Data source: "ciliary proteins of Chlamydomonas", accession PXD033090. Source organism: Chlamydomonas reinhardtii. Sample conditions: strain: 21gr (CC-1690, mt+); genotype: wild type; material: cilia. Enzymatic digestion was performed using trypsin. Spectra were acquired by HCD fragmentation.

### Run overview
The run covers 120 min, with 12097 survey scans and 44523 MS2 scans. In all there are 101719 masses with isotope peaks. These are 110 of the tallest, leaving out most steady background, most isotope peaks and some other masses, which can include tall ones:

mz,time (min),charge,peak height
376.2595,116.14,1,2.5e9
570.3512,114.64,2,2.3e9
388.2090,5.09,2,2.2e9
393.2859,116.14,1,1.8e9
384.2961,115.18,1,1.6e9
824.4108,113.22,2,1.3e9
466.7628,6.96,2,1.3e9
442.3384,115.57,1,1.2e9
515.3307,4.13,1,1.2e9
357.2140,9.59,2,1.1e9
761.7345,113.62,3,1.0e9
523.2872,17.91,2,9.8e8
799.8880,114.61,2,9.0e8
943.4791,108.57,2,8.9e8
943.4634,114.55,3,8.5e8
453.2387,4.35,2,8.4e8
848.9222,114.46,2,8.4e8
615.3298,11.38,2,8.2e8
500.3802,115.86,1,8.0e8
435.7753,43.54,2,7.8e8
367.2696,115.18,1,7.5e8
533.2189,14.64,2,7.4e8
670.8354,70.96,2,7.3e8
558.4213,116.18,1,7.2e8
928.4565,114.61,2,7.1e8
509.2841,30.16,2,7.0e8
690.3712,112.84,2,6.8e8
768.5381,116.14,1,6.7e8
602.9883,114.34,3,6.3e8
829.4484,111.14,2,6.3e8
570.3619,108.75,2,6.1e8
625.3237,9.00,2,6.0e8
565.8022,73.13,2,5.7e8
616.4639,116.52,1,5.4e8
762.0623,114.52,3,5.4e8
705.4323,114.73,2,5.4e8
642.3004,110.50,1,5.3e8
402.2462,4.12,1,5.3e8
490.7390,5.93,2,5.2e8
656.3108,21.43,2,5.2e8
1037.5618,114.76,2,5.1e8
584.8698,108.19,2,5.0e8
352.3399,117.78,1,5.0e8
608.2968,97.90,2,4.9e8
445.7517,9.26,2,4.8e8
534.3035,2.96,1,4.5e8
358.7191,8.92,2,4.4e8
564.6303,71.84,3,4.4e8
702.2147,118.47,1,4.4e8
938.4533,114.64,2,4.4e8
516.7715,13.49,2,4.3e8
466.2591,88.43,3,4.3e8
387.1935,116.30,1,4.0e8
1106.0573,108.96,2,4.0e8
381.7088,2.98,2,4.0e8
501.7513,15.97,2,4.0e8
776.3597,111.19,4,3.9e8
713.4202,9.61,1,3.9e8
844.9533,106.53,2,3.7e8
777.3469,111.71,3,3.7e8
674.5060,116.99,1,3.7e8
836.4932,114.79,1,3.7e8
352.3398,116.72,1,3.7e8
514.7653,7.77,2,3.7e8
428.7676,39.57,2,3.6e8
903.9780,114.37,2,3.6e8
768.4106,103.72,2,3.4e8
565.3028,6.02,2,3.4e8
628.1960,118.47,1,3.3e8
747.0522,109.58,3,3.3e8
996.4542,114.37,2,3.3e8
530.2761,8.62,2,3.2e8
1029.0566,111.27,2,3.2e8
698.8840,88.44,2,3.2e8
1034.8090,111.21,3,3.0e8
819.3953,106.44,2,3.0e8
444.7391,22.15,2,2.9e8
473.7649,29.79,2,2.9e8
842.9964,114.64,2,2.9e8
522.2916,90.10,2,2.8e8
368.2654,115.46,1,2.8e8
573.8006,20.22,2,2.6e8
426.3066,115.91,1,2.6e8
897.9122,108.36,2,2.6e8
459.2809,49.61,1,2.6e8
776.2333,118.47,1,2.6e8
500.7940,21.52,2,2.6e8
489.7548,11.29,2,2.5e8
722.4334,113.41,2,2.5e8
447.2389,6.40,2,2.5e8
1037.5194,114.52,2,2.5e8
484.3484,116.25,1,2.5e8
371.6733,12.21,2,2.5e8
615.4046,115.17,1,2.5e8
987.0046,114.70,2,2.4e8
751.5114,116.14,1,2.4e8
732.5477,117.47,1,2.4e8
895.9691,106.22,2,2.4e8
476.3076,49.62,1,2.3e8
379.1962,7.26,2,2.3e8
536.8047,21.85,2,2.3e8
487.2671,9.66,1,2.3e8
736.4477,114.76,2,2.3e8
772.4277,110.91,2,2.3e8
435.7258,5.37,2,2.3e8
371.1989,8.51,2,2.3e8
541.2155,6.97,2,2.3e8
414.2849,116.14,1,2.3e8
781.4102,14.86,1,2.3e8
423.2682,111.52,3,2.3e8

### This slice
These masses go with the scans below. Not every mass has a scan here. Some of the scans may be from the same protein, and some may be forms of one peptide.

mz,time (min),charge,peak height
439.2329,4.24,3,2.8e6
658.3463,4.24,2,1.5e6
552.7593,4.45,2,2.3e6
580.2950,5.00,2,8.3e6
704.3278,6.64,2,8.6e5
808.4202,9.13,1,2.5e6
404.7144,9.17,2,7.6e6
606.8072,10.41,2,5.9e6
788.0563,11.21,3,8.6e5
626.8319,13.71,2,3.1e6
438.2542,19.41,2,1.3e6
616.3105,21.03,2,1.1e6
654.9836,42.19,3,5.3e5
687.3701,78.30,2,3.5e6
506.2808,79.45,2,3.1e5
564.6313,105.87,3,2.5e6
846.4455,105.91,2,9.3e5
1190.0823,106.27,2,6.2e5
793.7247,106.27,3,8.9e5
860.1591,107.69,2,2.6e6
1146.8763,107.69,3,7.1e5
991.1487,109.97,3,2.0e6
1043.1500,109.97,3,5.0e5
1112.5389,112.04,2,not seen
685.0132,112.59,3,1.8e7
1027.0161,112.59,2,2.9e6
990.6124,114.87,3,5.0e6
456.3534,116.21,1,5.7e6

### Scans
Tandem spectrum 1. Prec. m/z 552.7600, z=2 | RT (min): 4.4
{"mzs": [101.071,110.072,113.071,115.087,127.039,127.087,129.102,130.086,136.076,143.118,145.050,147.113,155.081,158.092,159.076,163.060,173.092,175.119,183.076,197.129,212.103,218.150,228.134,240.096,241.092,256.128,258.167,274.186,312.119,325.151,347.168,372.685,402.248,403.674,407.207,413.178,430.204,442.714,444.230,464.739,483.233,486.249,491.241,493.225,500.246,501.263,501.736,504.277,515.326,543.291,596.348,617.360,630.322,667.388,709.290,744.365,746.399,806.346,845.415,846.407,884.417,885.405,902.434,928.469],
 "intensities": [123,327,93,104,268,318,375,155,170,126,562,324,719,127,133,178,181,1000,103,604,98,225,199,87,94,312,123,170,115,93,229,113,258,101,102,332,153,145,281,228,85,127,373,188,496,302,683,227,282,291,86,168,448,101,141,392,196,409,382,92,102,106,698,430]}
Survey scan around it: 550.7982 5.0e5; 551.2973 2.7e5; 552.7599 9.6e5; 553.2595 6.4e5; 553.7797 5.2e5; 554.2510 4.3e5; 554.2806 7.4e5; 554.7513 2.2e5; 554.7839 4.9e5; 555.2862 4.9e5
Top candidate: unknown

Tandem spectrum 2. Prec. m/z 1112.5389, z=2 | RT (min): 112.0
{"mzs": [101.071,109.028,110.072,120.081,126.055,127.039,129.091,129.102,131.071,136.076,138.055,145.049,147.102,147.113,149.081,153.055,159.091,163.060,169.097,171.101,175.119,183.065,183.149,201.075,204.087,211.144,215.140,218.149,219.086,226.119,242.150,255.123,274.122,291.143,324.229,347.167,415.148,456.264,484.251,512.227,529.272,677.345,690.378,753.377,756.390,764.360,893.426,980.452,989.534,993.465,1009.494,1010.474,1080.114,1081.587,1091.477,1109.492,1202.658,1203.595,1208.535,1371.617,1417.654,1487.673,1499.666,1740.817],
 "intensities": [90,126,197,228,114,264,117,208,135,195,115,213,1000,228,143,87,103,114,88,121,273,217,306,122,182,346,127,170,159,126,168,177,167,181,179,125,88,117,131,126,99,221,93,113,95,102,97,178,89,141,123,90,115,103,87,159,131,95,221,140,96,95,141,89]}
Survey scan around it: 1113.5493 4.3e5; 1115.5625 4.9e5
Top candidate: MAAPILQQYVESTDGSSVEAK
Posterior probability: 0.90
Ion assignments:
  147.113 y1
  218.149 y2
  677.345 y7
  893.426 y9
  980.452 y10
  1109.492 y11
  1371.617 y13
  1499.666 y14
  1740.817 y16
  274.122 b3
  484.251 b5
  129.102 y1-H2O
  1091.477 y11-H2O
  456.264 a5
  101.071 Q immonium
  136.076 Y immonium

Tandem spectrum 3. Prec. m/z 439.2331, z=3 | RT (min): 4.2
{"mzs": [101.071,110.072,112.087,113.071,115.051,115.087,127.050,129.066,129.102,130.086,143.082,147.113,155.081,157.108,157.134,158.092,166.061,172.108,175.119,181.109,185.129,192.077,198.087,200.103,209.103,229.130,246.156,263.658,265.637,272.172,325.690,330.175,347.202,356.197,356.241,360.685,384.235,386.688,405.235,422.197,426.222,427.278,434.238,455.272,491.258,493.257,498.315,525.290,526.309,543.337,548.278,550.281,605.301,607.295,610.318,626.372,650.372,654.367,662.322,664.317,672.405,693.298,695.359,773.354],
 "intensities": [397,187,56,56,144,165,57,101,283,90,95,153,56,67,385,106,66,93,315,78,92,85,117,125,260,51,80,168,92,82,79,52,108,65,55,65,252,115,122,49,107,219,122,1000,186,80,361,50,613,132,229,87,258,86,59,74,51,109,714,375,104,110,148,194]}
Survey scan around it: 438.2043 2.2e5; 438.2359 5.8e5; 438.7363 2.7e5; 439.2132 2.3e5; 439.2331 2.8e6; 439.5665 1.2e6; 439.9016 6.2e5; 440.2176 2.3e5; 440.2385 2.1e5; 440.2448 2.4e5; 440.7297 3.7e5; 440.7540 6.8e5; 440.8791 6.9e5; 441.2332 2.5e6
Top candidate: RGVAAAQGGGGSTAR
Posterior probability: 0.99
Ion assignments:
  175.119 y1
  246.156 y2
  347.202 y3
  434.238 y4
  491.258 y5
  548.278 y6
  605.301 y7
  662.322 y8
  384.235 b4
  455.272 b5
  526.309 b6
  263.658 b6^2
  654.367 b7
  356.197 b8^2
  157.108 y1-H2O
  158.092 y1-NH3
  229.130 y2-NH3
  330.175 y3-NH3
  265.637 y6-H2O^2
  773.354 y9-NH3
  386.688 y9-H2O^2
  356.241 a4
  427.278 a5
  498.315 a6
  626.372 a7
  115.051 int. GG
  115.087 int. AA-CO
  143.082 int. AA
  172.108 int. AQ-CO
  200.103 int. AQ
  101.071 Q immonium
  112.087 R-NH3 immonium

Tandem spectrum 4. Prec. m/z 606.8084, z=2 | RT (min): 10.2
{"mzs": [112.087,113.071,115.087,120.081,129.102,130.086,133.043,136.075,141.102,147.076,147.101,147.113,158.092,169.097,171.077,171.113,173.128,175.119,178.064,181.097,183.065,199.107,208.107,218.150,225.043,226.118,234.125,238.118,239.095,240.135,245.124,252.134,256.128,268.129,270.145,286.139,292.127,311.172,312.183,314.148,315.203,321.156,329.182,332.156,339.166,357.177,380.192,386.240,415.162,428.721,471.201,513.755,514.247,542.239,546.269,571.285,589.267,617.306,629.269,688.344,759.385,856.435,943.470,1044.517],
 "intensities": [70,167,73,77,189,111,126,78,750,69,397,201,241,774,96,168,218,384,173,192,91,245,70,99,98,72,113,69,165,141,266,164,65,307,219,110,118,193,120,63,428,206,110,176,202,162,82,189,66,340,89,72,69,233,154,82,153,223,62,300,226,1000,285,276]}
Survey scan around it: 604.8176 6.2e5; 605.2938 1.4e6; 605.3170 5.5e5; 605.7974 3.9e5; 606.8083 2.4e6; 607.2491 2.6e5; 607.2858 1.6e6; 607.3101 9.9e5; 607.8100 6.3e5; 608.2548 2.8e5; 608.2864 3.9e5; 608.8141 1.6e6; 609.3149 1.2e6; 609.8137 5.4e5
Top candidate: APTSPAAAC(cam)APAK
Posterior probability: 0.99
Ion assignments:
  147.113 y1
  218.150 y2
  315.203 y3
  386.240 y4
  546.269 y5
  617.306 y6
  688.344 y7
  759.385 y8
  380.192 y8^2
  856.435 y9
  428.721 y9^2
  943.470 y10
  1044.517 y11
  571.285 y12^2
  169.097 b2
  270.145 b3
  357.177 b4
  129.102 y1-H2O
  130.086 y1-NH3
  513.755 y11-H2O^2
  514.247 y11-NH3^2
  252.134 b3-H2O
  339.166 b4-H2O
  141.102 a2
  329.182 a4
  171.113 int. PT-CO
  181.097 int. PT-H2O
  199.107 int. PT
  238.118 int. SPA-H2O
  240.135 int. PAA
  256.128 int. SPA
  268.129 int. PTS-H2O
  286.139 int. PTS
  311.172 int. PAAA
  471.201 int. PAAAC(cam)
  542.239 int. PAAAC(cam)A
  133.043 C(cam) immonium

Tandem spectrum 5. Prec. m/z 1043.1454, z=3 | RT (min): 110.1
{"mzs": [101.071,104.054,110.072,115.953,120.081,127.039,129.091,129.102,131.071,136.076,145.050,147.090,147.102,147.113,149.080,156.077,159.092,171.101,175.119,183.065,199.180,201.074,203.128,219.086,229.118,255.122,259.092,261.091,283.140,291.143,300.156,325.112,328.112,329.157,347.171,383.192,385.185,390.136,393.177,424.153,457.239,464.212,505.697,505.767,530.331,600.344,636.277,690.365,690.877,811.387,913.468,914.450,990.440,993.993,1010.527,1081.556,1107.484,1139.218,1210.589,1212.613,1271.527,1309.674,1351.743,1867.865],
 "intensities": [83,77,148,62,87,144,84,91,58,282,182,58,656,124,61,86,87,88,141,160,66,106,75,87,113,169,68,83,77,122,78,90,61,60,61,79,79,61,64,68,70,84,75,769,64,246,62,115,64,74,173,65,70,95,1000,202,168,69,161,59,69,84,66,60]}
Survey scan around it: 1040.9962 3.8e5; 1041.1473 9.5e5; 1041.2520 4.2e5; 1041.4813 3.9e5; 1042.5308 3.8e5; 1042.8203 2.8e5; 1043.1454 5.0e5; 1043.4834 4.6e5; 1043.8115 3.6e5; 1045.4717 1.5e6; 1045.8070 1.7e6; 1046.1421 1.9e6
Top candidate: YSAAAEQSEAVYMEESAVEAPPSEPSAVAR at M+1
Posterior probability: 0.85
Alternatives: YSAAAEQ(deam)SEAVYMEESAVEAPPSEPSAVAR (0.05)
A deamidated peptide is hard to tell from a heavier isotope of the unmodified one.
Ion assignments, assuming the first:
  175.119 y1
  600.344 y6
  913.468 y9
  457.239 y9^2
  1010.527 y10
  505.767 y10^2
  1081.556 y11
  1210.589 y12
  1309.674 y13
  393.177 b4
  464.212 b5
  1107.484 b11
  229.118 int. VE
  259.092 int. EE
  261.091 int. ME
  300.156 int. EAV
  424.153 int. YME
  101.071 Q immonium
  104.054 M immonium
  136.076 Y immonium

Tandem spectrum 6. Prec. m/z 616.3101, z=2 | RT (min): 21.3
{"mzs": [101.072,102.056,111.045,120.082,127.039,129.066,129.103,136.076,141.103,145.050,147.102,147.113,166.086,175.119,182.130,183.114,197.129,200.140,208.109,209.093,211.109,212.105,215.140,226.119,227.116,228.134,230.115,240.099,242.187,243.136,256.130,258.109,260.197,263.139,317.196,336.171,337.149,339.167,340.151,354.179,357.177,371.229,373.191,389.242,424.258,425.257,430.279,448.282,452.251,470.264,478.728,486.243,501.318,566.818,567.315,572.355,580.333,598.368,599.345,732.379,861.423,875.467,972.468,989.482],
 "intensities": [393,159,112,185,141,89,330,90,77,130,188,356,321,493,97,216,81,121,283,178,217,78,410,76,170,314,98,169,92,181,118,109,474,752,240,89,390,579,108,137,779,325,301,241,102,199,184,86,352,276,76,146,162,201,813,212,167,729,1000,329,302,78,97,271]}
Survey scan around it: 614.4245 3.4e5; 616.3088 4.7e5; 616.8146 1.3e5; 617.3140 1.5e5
Top candidate: LEQEC(cam)AAIAAR
Posterior probability: 0.99
Ion assignments:
  175.119 y1
  317.196 y3
  430.279 y4
  501.318 y5
  572.355 y6
  732.379 y7
  861.423 y8
  989.482 y9
  243.136 b2
  972.468 y9-NH3
  486.243 y9-H2O^2
  215.140 a2
  101.072 Q immonium
  102.056 E immonium

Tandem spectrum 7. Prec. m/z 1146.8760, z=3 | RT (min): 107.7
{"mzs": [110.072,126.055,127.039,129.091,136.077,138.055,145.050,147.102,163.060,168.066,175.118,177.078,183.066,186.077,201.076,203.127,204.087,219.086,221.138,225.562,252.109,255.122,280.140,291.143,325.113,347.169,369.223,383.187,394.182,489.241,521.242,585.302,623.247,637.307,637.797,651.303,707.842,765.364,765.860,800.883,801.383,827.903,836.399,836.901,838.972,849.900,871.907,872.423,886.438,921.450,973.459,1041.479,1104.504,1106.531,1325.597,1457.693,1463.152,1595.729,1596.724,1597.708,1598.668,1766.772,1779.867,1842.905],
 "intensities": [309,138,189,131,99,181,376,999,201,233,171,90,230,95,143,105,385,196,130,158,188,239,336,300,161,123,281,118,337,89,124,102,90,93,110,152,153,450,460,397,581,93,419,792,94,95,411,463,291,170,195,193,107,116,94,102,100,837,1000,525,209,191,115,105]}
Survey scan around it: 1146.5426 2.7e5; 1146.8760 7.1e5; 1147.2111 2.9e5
Top candidate: AAHNPEAVHNPYIDAAAVPSSGYMSPEYQPPR at M+2
Posterior probability: 0.90
Ion assignments:
  175.118 y1
  369.223 y3
  886.438 y7
  973.459 y8
  1104.504 y9
  1595.729 y14
  280.140 b3
  394.182 b4
  1041.479 b10
  521.242 b10^2
  651.303 b12^2
  707.842 b13^2
  765.364 b14^2
  800.883 b15^2
  836.399 b16^2
  871.907 b17^2
  921.450 b18^2
  623.247 int. PSSGYM
  110.072 H immonium
  136.077 Y immonium
  765.860 b14^2+i
  801.383 b15^2+i
  836.901 b16^2+i
  1596.724 y14+i

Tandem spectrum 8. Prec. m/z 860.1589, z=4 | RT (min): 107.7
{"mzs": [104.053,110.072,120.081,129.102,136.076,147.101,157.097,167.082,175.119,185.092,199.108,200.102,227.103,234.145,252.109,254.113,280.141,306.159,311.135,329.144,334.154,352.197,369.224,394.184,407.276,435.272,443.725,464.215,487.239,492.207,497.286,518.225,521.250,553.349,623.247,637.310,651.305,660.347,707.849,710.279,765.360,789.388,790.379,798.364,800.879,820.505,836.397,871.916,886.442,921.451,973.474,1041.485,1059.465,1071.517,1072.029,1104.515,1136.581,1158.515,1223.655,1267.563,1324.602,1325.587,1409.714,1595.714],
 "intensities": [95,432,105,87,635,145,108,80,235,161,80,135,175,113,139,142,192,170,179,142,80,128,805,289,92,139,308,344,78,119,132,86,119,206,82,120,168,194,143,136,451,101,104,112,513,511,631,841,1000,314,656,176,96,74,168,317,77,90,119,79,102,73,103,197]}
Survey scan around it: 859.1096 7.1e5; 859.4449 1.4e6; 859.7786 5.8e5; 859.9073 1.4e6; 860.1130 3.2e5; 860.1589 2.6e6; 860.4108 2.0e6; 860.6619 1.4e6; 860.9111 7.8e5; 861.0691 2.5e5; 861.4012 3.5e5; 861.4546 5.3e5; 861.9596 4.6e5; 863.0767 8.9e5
Top candidate: AAHNPEAVHNPYIDAAAVPSSGYMSPEYQPPR at M+1
Posterior probability: 0.99
Ion assignments:
  175.119 y1
  369.224 y3
  497.286 y4
  660.347 y5
  789.388 y6
  886.442 y7
  443.725 y7^2
  973.474 y8
  487.239 y8^2
  1104.515 y9
  1324.602 y11
  1595.714 y14
  798.364 y14^2
  280.141 b3
  394.184 b4
  790.379 b8
  1041.485 b10
  521.250 b10^2
  651.305 b12^2
  707.849 b13^2
  765.360 b14^2
  800.879 b15^2
  836.397 b16^2
  871.916 b17^2
  921.451 b18^2
  352.197 y3-NH3
  157.097 int. PS-CO
  167.082 int. PS-H2O
  185.092 int. PS
  199.108 int. PE-CO
  227.103 int. PE
  252.109 int. HN
  329.144 int. DAAA
  492.207 int. PSSGY
  518.225 int. PEYQ
  623.247 int. PSSGYM
  104.053 M immonium
  110.072 H immonium
  136.076 Y immonium

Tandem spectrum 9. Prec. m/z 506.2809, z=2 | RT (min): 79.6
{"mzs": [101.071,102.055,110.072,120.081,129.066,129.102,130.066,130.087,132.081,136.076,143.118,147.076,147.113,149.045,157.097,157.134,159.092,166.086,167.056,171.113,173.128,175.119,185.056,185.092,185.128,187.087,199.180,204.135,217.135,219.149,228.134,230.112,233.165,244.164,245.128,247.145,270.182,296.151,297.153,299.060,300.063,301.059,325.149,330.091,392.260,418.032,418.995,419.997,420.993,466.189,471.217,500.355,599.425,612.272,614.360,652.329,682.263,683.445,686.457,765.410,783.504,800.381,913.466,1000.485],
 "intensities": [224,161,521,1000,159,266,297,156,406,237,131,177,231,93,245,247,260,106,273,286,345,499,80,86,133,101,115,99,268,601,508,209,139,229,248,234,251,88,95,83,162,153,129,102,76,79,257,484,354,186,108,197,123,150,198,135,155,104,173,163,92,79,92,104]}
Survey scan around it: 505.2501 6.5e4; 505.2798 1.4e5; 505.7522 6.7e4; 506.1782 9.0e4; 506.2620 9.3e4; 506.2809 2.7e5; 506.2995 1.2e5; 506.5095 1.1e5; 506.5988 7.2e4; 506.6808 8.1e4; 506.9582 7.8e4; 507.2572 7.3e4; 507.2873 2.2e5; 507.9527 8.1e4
Top candidate: VFLFSSSPK
Posterior probability: 0.95
Ion assignments:
  147.113 y1
  244.164 y2
  652.329 y6
  765.410 y7
  247.145 b2
  129.102 y1-H2O
  130.087 y1-NH3
  219.149 a2
  120.081 F immonium

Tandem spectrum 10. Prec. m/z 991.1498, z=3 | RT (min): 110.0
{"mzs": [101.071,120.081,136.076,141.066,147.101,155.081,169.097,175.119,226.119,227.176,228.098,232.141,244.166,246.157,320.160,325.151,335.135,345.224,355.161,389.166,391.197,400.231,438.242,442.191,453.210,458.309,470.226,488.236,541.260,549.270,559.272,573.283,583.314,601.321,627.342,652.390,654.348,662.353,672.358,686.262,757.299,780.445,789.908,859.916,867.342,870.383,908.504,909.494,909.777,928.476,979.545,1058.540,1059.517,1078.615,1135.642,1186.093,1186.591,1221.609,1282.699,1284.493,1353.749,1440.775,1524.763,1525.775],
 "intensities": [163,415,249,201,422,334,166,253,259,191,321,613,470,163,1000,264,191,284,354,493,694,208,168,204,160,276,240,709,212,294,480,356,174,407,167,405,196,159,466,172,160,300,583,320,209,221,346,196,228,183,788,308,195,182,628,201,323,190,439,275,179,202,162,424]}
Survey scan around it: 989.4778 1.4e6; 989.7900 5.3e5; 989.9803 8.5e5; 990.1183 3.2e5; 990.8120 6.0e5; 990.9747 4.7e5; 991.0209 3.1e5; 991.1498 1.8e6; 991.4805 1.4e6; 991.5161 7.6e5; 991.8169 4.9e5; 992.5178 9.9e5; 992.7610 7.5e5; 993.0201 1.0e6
Top candidate: GTSPGAESEDALATDQSAFGVAQQGHLLGR at M+1
Posterior probability: 0.99
Ion assignments:
  175.119 y1
  232.141 y2
  345.224 y3
  458.309 y4
  652.390 y6
  780.445 y7
  908.504 y8
  979.545 y9
  1078.615 y10
  1135.642 y11
  1282.699 y12
  1353.749 y13
  1440.775 y14
  928.476 y18^2
  1186.093 y23^2
  141.066 b2-H2O
  228.098 b3-H2O
  325.151 b4-H2O
  453.210 b6-H2O
  226.119 int. PGA
  355.161 int. PGAE
  442.191 int. PGAES
  101.071 Q immonium
  120.081 F immonium
  1186.591 y23^2+i

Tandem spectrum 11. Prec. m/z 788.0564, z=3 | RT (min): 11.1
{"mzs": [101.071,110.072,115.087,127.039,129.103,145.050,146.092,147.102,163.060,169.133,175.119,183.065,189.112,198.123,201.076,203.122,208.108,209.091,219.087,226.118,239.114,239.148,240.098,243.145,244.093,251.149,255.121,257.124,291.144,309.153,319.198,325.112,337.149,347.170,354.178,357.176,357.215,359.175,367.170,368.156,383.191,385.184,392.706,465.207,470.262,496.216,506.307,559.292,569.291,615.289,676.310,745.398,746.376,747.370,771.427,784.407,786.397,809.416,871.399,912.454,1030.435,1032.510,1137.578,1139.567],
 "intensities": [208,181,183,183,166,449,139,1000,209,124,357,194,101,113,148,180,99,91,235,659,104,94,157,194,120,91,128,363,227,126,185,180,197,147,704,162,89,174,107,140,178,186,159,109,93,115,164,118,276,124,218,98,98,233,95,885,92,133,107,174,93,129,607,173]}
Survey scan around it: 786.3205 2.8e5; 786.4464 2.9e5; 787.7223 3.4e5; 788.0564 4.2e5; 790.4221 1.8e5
Top candidate: MVQQQQQPQQPQQPQQQQR at M+1
Posterior probability: 0.85
Ion assignments:
  175.119 y1
  559.292 y4
  784.407 y6
  392.706 y6^2
  912.454 y7
  1137.578 y9
  569.291 y9^2
  359.175 b3
  615.289 b5
  871.399 b7
  203.122 a2
  354.178 int. QQP
  385.184 int. QQQ
  101.071 Q immonium

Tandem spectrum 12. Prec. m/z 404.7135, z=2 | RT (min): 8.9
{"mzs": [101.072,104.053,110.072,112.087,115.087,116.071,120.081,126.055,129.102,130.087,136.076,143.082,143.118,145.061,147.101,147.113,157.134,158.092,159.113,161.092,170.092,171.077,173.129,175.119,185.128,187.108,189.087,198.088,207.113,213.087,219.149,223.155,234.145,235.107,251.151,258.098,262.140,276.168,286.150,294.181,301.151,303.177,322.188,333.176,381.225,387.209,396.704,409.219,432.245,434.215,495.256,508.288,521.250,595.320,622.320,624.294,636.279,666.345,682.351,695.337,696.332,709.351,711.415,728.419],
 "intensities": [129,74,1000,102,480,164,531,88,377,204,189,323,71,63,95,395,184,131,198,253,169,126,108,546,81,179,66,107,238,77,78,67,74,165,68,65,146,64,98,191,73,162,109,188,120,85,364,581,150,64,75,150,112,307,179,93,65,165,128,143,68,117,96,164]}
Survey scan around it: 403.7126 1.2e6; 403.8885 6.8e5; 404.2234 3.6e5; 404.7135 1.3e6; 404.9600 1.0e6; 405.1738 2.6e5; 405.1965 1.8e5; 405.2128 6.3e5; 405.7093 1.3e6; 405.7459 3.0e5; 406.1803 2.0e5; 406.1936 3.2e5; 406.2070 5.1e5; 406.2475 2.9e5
Top candidate: AASFVADK
Posterior probability: 0.99
Ion assignments:
  147.113 y1
  262.140 y2
  333.176 y3
  432.245 y4
  666.345 y6
  143.082 b2
  129.102 y1-H2O
  130.087 y1-NH3
  115.087 a2
  120.081 F immonium

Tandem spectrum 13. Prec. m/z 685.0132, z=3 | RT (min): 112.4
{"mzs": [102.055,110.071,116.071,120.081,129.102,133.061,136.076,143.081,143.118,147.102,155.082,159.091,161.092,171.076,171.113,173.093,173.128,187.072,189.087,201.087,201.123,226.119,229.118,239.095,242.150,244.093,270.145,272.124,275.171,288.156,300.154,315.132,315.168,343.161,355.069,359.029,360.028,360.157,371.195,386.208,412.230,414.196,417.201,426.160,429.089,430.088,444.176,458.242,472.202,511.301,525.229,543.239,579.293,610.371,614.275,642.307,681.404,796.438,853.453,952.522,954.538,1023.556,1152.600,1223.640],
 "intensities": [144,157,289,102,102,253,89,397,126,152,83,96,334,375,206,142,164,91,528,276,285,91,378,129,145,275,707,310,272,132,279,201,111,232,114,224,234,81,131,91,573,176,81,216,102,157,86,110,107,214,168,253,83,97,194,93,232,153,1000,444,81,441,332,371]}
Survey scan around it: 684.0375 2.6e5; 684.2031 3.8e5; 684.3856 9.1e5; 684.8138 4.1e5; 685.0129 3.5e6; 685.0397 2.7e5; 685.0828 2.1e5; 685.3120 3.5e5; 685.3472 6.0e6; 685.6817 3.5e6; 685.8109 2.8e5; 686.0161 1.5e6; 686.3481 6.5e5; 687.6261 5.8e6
Top candidate: STVEAAGDVAEAVGDAVVHGAK
Posterior probability: 0.99
Ion assignments:
  275.171 y3
  412.230 y4
  511.301 y5
  610.371 y6
  681.404 y7
  796.438 y8
  853.453 y9
  952.522 y10
  1023.556 y11
  1152.600 y12
  1223.640 y13
  189.087 b2
  288.156 b3
  417.201 b4
  129.102 y1-H2O
  201.123 y2-NH3
  171.076 b2-H2O
  270.145 b3-H2O
  161.092 a2
  143.081 int. AA
  143.118 int. VA-CO
  171.113 int. VA
  173.093 int. EA-CO
  187.072 int. DA
  201.087 int. EA
  229.118 int. VE
  244.093 int. AGD
  272.124 int. EAA
  300.154 int. VEA
  315.132 int. AAGD
  343.161 int. AGDV
  371.195 int. VEAA
  102.055 E immonium
  110.071 H immonium

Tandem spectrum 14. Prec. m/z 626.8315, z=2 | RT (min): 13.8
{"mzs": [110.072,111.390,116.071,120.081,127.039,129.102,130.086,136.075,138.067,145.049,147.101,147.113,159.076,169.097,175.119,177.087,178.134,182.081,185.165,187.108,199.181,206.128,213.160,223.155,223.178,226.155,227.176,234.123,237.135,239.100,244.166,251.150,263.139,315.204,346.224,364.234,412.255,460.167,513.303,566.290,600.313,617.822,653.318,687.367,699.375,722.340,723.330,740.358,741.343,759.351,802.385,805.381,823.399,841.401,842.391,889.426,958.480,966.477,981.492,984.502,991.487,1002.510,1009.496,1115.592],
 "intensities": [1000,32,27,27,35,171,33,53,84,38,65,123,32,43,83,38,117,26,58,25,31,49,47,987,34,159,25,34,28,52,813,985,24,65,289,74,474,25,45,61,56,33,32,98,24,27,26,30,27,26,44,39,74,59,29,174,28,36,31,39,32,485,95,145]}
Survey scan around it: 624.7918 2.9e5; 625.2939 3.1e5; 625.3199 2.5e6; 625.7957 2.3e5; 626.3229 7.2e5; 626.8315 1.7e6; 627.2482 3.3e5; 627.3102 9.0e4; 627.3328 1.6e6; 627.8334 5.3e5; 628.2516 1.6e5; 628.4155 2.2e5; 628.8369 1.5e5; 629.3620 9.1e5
Top candidate: HLLSDSSTPAPK
Posterior probability: 0.99
Ion assignments:
  147.113 y1
  244.166 y2
  315.204 y3
  412.255 y4
  513.303 y5
  687.367 y7
  889.426 y9
  1002.510 y10
  1115.592 y11
  251.150 b2
  364.234 b3
  566.290 b5
  740.358 b7
  841.401 b8
  1009.496 b10
  129.102 y1-H2O
  130.086 y1-NH3
  226.155 y2-H2O
  984.502 y10-H2O
  346.224 b3-H2O
  722.340 b7-H2O
  823.399 b8-H2O
  991.487 b10-H2O
  223.155 a2
  617.822 p-H2O^2
  169.097 int. PA
  199.181 int. LL-CO
  227.176 int. LL
  110.072 H immonium

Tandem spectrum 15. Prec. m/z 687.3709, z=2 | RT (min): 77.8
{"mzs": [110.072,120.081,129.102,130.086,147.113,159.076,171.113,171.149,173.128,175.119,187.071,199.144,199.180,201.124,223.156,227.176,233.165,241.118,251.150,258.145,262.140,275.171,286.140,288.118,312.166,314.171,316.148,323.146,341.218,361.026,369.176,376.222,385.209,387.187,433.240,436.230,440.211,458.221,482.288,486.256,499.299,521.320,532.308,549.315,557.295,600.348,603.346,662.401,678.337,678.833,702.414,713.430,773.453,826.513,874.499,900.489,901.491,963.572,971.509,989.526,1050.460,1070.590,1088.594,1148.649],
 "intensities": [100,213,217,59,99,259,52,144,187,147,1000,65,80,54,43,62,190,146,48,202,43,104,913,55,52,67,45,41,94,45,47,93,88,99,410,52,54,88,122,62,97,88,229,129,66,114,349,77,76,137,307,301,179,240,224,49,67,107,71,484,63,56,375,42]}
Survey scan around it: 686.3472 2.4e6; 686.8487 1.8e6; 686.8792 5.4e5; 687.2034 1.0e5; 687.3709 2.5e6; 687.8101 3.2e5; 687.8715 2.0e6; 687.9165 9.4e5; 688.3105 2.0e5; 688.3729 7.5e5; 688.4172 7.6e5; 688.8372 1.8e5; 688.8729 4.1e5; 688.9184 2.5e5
Top candidate: DAVVDTAVAVGTGAK
Posterior probability: 0.99
Ion assignments:
  147.113 y1
  275.171 y3
  376.222 y4
  433.240 y5
  532.308 y6
  603.346 y7
  702.414 y8
  773.453 y9
  874.499 y10
  989.526 y11
  1088.594 y12
  187.071 b2
  286.140 b3
  385.209 b4
  129.102 y1-H2O
  130.086 y1-NH3
  201.124 y2-NH3
  971.509 y11-H2O
  486.256 y11-H2O^2
  1070.590 y12-H2O
  159.076 a2
  258.145 a3
  171.113 int. AV
  171.149 int. VV-CO
  199.144 int. VV
  288.118 int. DTA
  314.171 int. VVD
  316.148 int. VDT
  387.187 int. VDTA
Another precursor seems to contribute: ILNAHIITPGAVR (2+), giving y1 175.119, b2 227.176, b3 341.218, y5 499.299, b5 549.315, y6 600.348, b6 662.401, y7 713.430, y8 826.513, y9 963.572, y11 1148.649

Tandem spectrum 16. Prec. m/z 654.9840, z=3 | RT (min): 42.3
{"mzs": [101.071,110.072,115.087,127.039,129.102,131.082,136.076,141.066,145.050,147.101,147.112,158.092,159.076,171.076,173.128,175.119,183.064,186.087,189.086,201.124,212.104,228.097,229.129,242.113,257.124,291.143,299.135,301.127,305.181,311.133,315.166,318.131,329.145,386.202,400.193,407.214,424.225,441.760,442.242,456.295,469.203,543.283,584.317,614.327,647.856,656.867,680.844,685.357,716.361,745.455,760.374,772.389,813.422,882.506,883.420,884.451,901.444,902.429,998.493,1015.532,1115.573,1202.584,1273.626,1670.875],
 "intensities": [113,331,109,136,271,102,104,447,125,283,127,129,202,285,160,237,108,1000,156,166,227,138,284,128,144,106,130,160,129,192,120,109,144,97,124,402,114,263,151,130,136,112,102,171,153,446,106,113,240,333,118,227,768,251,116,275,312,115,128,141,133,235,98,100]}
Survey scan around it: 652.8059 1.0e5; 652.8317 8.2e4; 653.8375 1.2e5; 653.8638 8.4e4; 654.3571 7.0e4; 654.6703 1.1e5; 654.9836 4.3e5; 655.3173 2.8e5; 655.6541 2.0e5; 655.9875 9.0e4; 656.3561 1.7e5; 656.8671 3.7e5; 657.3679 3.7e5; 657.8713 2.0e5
Top candidate: GGAASTSASASTLESAATHGTK
Posterior probability: 0.99
Ion assignments:
  147.112 y1
  305.181 y3
  442.242 y4
  543.283 y5
  614.327 y6
  685.357 y7
  772.389 y8
  901.444 y9
  1115.573 y11
  1202.584 y12
  1273.626 y13
  680.844 y14^2
  716.361 y15^2
  186.087 b3
  257.124 b4
  129.102 y1-H2O
  424.225 y4-H2O
  883.420 y9-H2O
  158.092 a3
  229.129 a4
  110.072 H immonium

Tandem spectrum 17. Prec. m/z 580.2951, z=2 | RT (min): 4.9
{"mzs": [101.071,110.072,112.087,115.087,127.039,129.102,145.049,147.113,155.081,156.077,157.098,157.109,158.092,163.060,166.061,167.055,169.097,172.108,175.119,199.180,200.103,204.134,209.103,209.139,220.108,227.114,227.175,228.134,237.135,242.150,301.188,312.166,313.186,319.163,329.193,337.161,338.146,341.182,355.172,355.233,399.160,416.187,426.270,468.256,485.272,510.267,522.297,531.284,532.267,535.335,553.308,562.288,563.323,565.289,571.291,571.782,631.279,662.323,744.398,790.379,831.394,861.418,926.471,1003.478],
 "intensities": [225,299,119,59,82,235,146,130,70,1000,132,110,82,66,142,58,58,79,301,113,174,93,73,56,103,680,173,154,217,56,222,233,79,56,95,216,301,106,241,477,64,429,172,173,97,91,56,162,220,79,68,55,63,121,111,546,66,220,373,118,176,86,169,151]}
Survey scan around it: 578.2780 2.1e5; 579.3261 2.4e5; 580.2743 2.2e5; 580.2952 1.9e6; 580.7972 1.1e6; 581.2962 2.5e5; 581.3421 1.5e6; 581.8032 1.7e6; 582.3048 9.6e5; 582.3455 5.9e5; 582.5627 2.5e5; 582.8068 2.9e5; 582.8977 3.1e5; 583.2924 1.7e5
Relative to scan 3, this peptide measures about 156.10 Da lighter. The peaks in common include scan 3's y1 and y8. Moved by the same mass: scan 3's b4 to 228.134 (b3 here).
Top candidate: GVAAAQGGGGSTAR
Posterior probability: 0.90
Ion assignments:
  175.119 y1
  662.323 y8
  790.379 y9
  861.418 y10
  157.098 b2
  228.134 b3
  157.109 y1-H2O
  158.092 y1-NH3
  329.193 y3-H2O
  129.102 a2
  571.291 p-H2O^2
  571.782 p-NH3^2
  101.071 Q immonium
  112.087 R-NH3 immonium
Another precursor seems to contribute: RGSDSQISPGR (2+), giving b4 416.187, b6 631.279, y7 744.398, b8 831.394, y10 1003.478

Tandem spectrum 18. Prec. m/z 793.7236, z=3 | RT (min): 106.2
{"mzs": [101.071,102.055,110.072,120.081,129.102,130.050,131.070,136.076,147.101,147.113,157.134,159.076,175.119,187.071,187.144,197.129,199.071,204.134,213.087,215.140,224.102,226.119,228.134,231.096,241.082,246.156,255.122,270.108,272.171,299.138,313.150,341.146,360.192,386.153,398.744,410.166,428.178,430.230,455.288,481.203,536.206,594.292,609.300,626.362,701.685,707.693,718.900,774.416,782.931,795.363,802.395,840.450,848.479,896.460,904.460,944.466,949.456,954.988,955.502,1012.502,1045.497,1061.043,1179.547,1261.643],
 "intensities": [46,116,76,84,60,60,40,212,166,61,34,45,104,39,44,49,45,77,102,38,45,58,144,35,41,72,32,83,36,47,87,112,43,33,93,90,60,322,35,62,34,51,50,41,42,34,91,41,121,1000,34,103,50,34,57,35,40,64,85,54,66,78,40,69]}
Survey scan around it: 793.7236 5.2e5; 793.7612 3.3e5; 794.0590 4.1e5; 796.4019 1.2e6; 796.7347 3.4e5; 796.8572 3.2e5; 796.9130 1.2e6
Top candidate: (ac)-SEPDTQDQGQGGVELPSALRPR
Posterior probability: 0.99
Ion assignments:
  175.119 y1
  272.171 y2
  398.744 y7^2
  455.288 y8^2
  626.362 y12^2
  718.900 y14^2
  782.931 y15^2
  840.450 y16^2
  904.460 y17^2
  954.988 y18^2
  1012.502 y19^2
  1061.043 y20^2
  707.693 y20^3
  130.050 b1
  774.416 y15-NH3^2
  241.082 b2-H2O
  1045.497 b20-H2O^2
  102.055 a1
  231.096 a2
  101.071 Q immonium

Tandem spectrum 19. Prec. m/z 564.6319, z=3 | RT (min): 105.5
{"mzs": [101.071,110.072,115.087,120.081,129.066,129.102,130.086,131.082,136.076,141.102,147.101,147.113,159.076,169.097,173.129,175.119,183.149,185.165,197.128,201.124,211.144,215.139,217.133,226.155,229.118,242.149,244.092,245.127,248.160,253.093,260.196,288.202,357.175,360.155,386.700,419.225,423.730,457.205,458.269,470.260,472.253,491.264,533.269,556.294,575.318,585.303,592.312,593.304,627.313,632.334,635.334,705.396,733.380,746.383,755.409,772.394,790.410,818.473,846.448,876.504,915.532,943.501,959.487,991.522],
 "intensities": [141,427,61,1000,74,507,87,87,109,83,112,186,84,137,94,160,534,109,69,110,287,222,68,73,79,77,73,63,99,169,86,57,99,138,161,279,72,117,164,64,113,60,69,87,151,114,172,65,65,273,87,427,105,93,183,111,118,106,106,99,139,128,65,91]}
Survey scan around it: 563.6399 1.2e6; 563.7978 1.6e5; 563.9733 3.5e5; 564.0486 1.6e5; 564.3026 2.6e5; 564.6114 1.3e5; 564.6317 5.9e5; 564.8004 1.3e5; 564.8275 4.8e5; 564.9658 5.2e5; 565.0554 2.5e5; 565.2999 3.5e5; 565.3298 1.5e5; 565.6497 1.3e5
Top candidate: KPPFDLGFGTGGVGNTK
Posterior probability: 0.99
Ion assignments:
  147.113 y1
  248.160 y2
  419.225 y4
  575.318 y6
  632.334 y7
  733.380 y8
  790.410 y9
  226.155 b2
  585.303 b5
  755.409 b7
  129.102 y1-H2O
  130.086 y1-NH3
  772.394 y9-H2O
  386.700 y9-H2O^2
  360.155 int. PFD
  457.205 int. PPFD
  627.313 int. PPFDLG
  120.081 F immonium

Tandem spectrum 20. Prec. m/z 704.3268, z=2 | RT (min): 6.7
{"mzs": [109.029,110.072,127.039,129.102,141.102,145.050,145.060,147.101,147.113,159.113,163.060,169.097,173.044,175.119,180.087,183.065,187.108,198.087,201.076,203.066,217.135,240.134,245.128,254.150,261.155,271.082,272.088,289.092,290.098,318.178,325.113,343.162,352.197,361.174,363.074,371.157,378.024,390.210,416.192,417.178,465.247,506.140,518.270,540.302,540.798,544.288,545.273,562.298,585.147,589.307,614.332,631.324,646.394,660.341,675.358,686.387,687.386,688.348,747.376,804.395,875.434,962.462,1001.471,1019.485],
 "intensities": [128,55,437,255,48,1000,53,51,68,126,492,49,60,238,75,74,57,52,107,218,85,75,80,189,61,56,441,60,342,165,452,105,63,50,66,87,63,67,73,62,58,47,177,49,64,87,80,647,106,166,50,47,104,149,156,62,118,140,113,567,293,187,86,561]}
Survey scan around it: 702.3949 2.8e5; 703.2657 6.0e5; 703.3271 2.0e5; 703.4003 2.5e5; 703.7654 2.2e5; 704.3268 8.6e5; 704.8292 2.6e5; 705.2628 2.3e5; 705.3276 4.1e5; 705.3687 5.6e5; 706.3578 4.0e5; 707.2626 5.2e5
Top candidate: SDSVGSAGSAAGAQSR
Posterior probability: 0.99
Ion assignments:
  175.119 y1
  390.210 y3
  518.270 y5
  589.307 y6
  660.341 y7
  747.376 y8
  804.395 y9
  875.434 y10
  962.462 y11
  1019.485 y12
  203.066 b2
  290.098 b3
  245.128 y2-NH3
  1001.471 y12-H2O
  272.088 b3-H2O
  371.157 b4-H2O

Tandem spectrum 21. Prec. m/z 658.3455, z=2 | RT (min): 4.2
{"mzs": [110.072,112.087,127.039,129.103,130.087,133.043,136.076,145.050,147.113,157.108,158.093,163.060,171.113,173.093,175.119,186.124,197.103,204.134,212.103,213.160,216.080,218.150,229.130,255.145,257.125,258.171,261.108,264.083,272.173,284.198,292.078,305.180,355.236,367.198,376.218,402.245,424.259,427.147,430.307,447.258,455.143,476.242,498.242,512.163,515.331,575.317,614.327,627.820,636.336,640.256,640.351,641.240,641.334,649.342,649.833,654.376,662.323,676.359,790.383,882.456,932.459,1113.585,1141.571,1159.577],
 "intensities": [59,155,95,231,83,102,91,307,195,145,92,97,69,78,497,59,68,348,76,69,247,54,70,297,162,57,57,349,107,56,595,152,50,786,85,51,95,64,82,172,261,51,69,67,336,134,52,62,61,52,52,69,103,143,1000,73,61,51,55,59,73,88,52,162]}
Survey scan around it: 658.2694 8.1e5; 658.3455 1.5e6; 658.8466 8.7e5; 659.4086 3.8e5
Same neutral mass as scan 3, in a different charge state and at about the same time. Recurring here: scan 3's b7, y1 and y8.
Top candidate: RGVAAAQGGGGSTAR
Posterior probability: 0.90
Ion assignments:
  175.119 y1
  662.323 y8
  790.383 y9
  932.459 y11
  1159.577 y14
  654.376 b7
  882.456 b11
  1141.571 b14
  157.108 y1-H2O
  158.093 y1-NH3
  229.130 y2-NH3
  197.103 b2-NH3
  476.242 b12-H2O^2
  1113.585 a14
  649.342 p-H2O^2
  649.833 p-NH3^2
  257.125 int. AQG
  112.087 R-NH3 immonium

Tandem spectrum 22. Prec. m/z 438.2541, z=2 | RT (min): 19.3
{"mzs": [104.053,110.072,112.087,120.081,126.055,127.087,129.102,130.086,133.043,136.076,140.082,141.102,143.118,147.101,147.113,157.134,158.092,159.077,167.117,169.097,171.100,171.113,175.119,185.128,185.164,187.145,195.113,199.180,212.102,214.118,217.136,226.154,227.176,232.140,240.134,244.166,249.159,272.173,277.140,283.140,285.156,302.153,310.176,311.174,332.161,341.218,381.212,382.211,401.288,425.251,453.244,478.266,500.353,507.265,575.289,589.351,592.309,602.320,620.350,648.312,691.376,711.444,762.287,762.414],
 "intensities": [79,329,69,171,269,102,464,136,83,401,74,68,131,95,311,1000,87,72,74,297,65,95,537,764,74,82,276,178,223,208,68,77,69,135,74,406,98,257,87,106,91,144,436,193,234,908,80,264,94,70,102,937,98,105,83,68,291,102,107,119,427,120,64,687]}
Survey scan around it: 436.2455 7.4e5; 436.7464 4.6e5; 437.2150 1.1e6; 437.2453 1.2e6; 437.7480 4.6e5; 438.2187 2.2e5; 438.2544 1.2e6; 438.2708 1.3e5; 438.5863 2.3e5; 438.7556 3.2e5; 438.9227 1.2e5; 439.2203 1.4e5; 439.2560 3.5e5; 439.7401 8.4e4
Top candidate: IAVNPAYK
Posterior probability: 0.99
Ion assignments:
  147.113 y1
  310.176 y2
  381.212 y3
  478.266 y4
  592.309 y5
  691.376 y6
  762.414 y7
  185.128 b2
  129.102 y1-H2O
  130.086 y1-NH3
  167.117 b2-H2O
  157.134 a2
  141.102 int. PA-CO
  143.118 int. AV-CO
  169.097 int. PA
  171.113 int. AV
  212.102 int. NP
  214.118 int. VN
  283.140 int. NPA
  285.156 int. AVN
  311.174 int. VNP
  332.161 int. PAY
  382.211 int. AVNP
  136.076 Y immonium

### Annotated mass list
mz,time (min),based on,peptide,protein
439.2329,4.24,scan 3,RGVAAAQGGGGSTAR,Uncharacterized protein (A0A2K3DTQ6)
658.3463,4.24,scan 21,RGVAAAQGGGGSTAR,Uncharacterized protein (A0A2K3DTQ6)
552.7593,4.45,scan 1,no label,-
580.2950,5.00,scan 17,GVAAAQGGGGSTAR,Uncharacterized protein (A0A2K3DTQ6)
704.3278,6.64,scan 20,SDSVGSAGSAAGAQSR,Uncharacterized protein (A0A2K3DTQ6)
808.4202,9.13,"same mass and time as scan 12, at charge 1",AASFVADK,Uncharacterized protein (A0A2K3CYS9)
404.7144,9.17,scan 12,AASFVADK,Uncharacterized protein (A0A2K3CYS9)
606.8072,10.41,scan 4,APTSPAAAC(cam)APAK,Uncharacterized protein (A0A2K3CYS9)
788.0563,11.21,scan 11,MVQQQQQPQQPQQPQQQQR at M+1,Uncharacterized protein (A0A2K3E6P4)
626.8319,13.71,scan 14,HLLSDSSTPAPK,Uncharacterized protein (A0A2K3DTQ6)
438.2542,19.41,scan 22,IAVNPAYK,Uncharacterized protein (A0A2K3DTQ6)
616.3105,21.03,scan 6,LEQEC(cam)AAIAAR,Uncharacterized protein (A0A2K3E6P4)
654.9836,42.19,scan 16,GGAASTSASASTLESAATHGTK,Uncharacterized protein (A0A2K3E6P4)
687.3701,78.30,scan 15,DAVVDTAVAVGTGAK,Uncharacterized protein (A0A2K3CYS9)
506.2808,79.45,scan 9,VFLFSSSPK,Uncharacterized protein (A0A2K3DP79)
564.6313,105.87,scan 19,KPPFDLGFGTGGVGNTK,Uncharacterized protein (A0A2K3DTQ6)
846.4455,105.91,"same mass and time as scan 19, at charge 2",KPPFDLGFGTGGVGNTK,Uncharacterized protein (A0A2K3DTQ6)
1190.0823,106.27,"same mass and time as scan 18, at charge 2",(ac)-SEPDTQDQGQGGVELPSALRPR,Uncharacterized protein (A0A2K3DTQ6)
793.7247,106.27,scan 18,(ac)-SEPDTQDQGQGGVELPSALRPR,Uncharacterized protein (A0A2K3DTQ6)
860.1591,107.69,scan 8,AAHNPEAVHNPYIDAAAVPSSGYMSPEYQPPR at M+1,Uncharacterized protein (A0A2K3DTQ6)
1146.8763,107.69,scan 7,AAHNPEAVHNPYIDAAAVPSSGYMSPEYQPPR at M+2,Uncharacterized protein (A0A2K3DTQ6)
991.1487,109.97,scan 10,GTSPGAESEDALATDQSAFGVAQQGHLLGR at M+1,Uncharacterized protein (A0A2K3DTQ6)
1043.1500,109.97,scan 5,YSAAAEQSEAVYMEESAVEAPPSEPSAVAR at M+1,Uncharacterized protein (A0A2K3CYS9)
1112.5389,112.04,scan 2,MAAPILQQYVESTDGSSVEAK,Uncharacterized protein (A0A2K3DP79)
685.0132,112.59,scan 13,STVEAAGDVAEAVGDAVVHGAK,Uncharacterized protein (A0A2K3CYS9)
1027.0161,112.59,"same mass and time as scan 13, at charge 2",STVEAAGDVAEAVGDAVVHGAK,Uncharacterized protein (A0A2K3CYS9)
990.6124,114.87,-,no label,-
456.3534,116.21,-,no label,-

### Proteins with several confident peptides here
- Scans 2 and 9: 2 peptides of Uncharacterized protein (CHLRE_06g278221v5, A0A2K3DP79). These scans cover residues 650-658 and 703-723 of its 912 residues.
- Scans 3, 7, 8, 10, 14, 17, 18, 19, 20, 21 and 22: 9 peptides of Uncharacterized protein (CHLRE_04g216000v5, A0A2K3DTQ6). These scans cover residues 2-23, 29-90, 314-330, 333-347, 512-519, 558-569 and 801-816 of its 897 residues.
- Scans 4, 5, 12, 13 and 15: 5 peptides of Uncharacterized protein (CHLRE_14g632350v5, A0A2K3CYS9). These scans cover residues 18-30, 164-178, 206-213, 238-259 and 355-384 of its 394 residues.
- Scans 6, 11 and 16: 3 peptides of Uncharacterized protein (CHLRE_01g029800v5, A0A2K3E6P4). These scans cover residues 23-44, 85-95 and 798-816 of its 963 residues.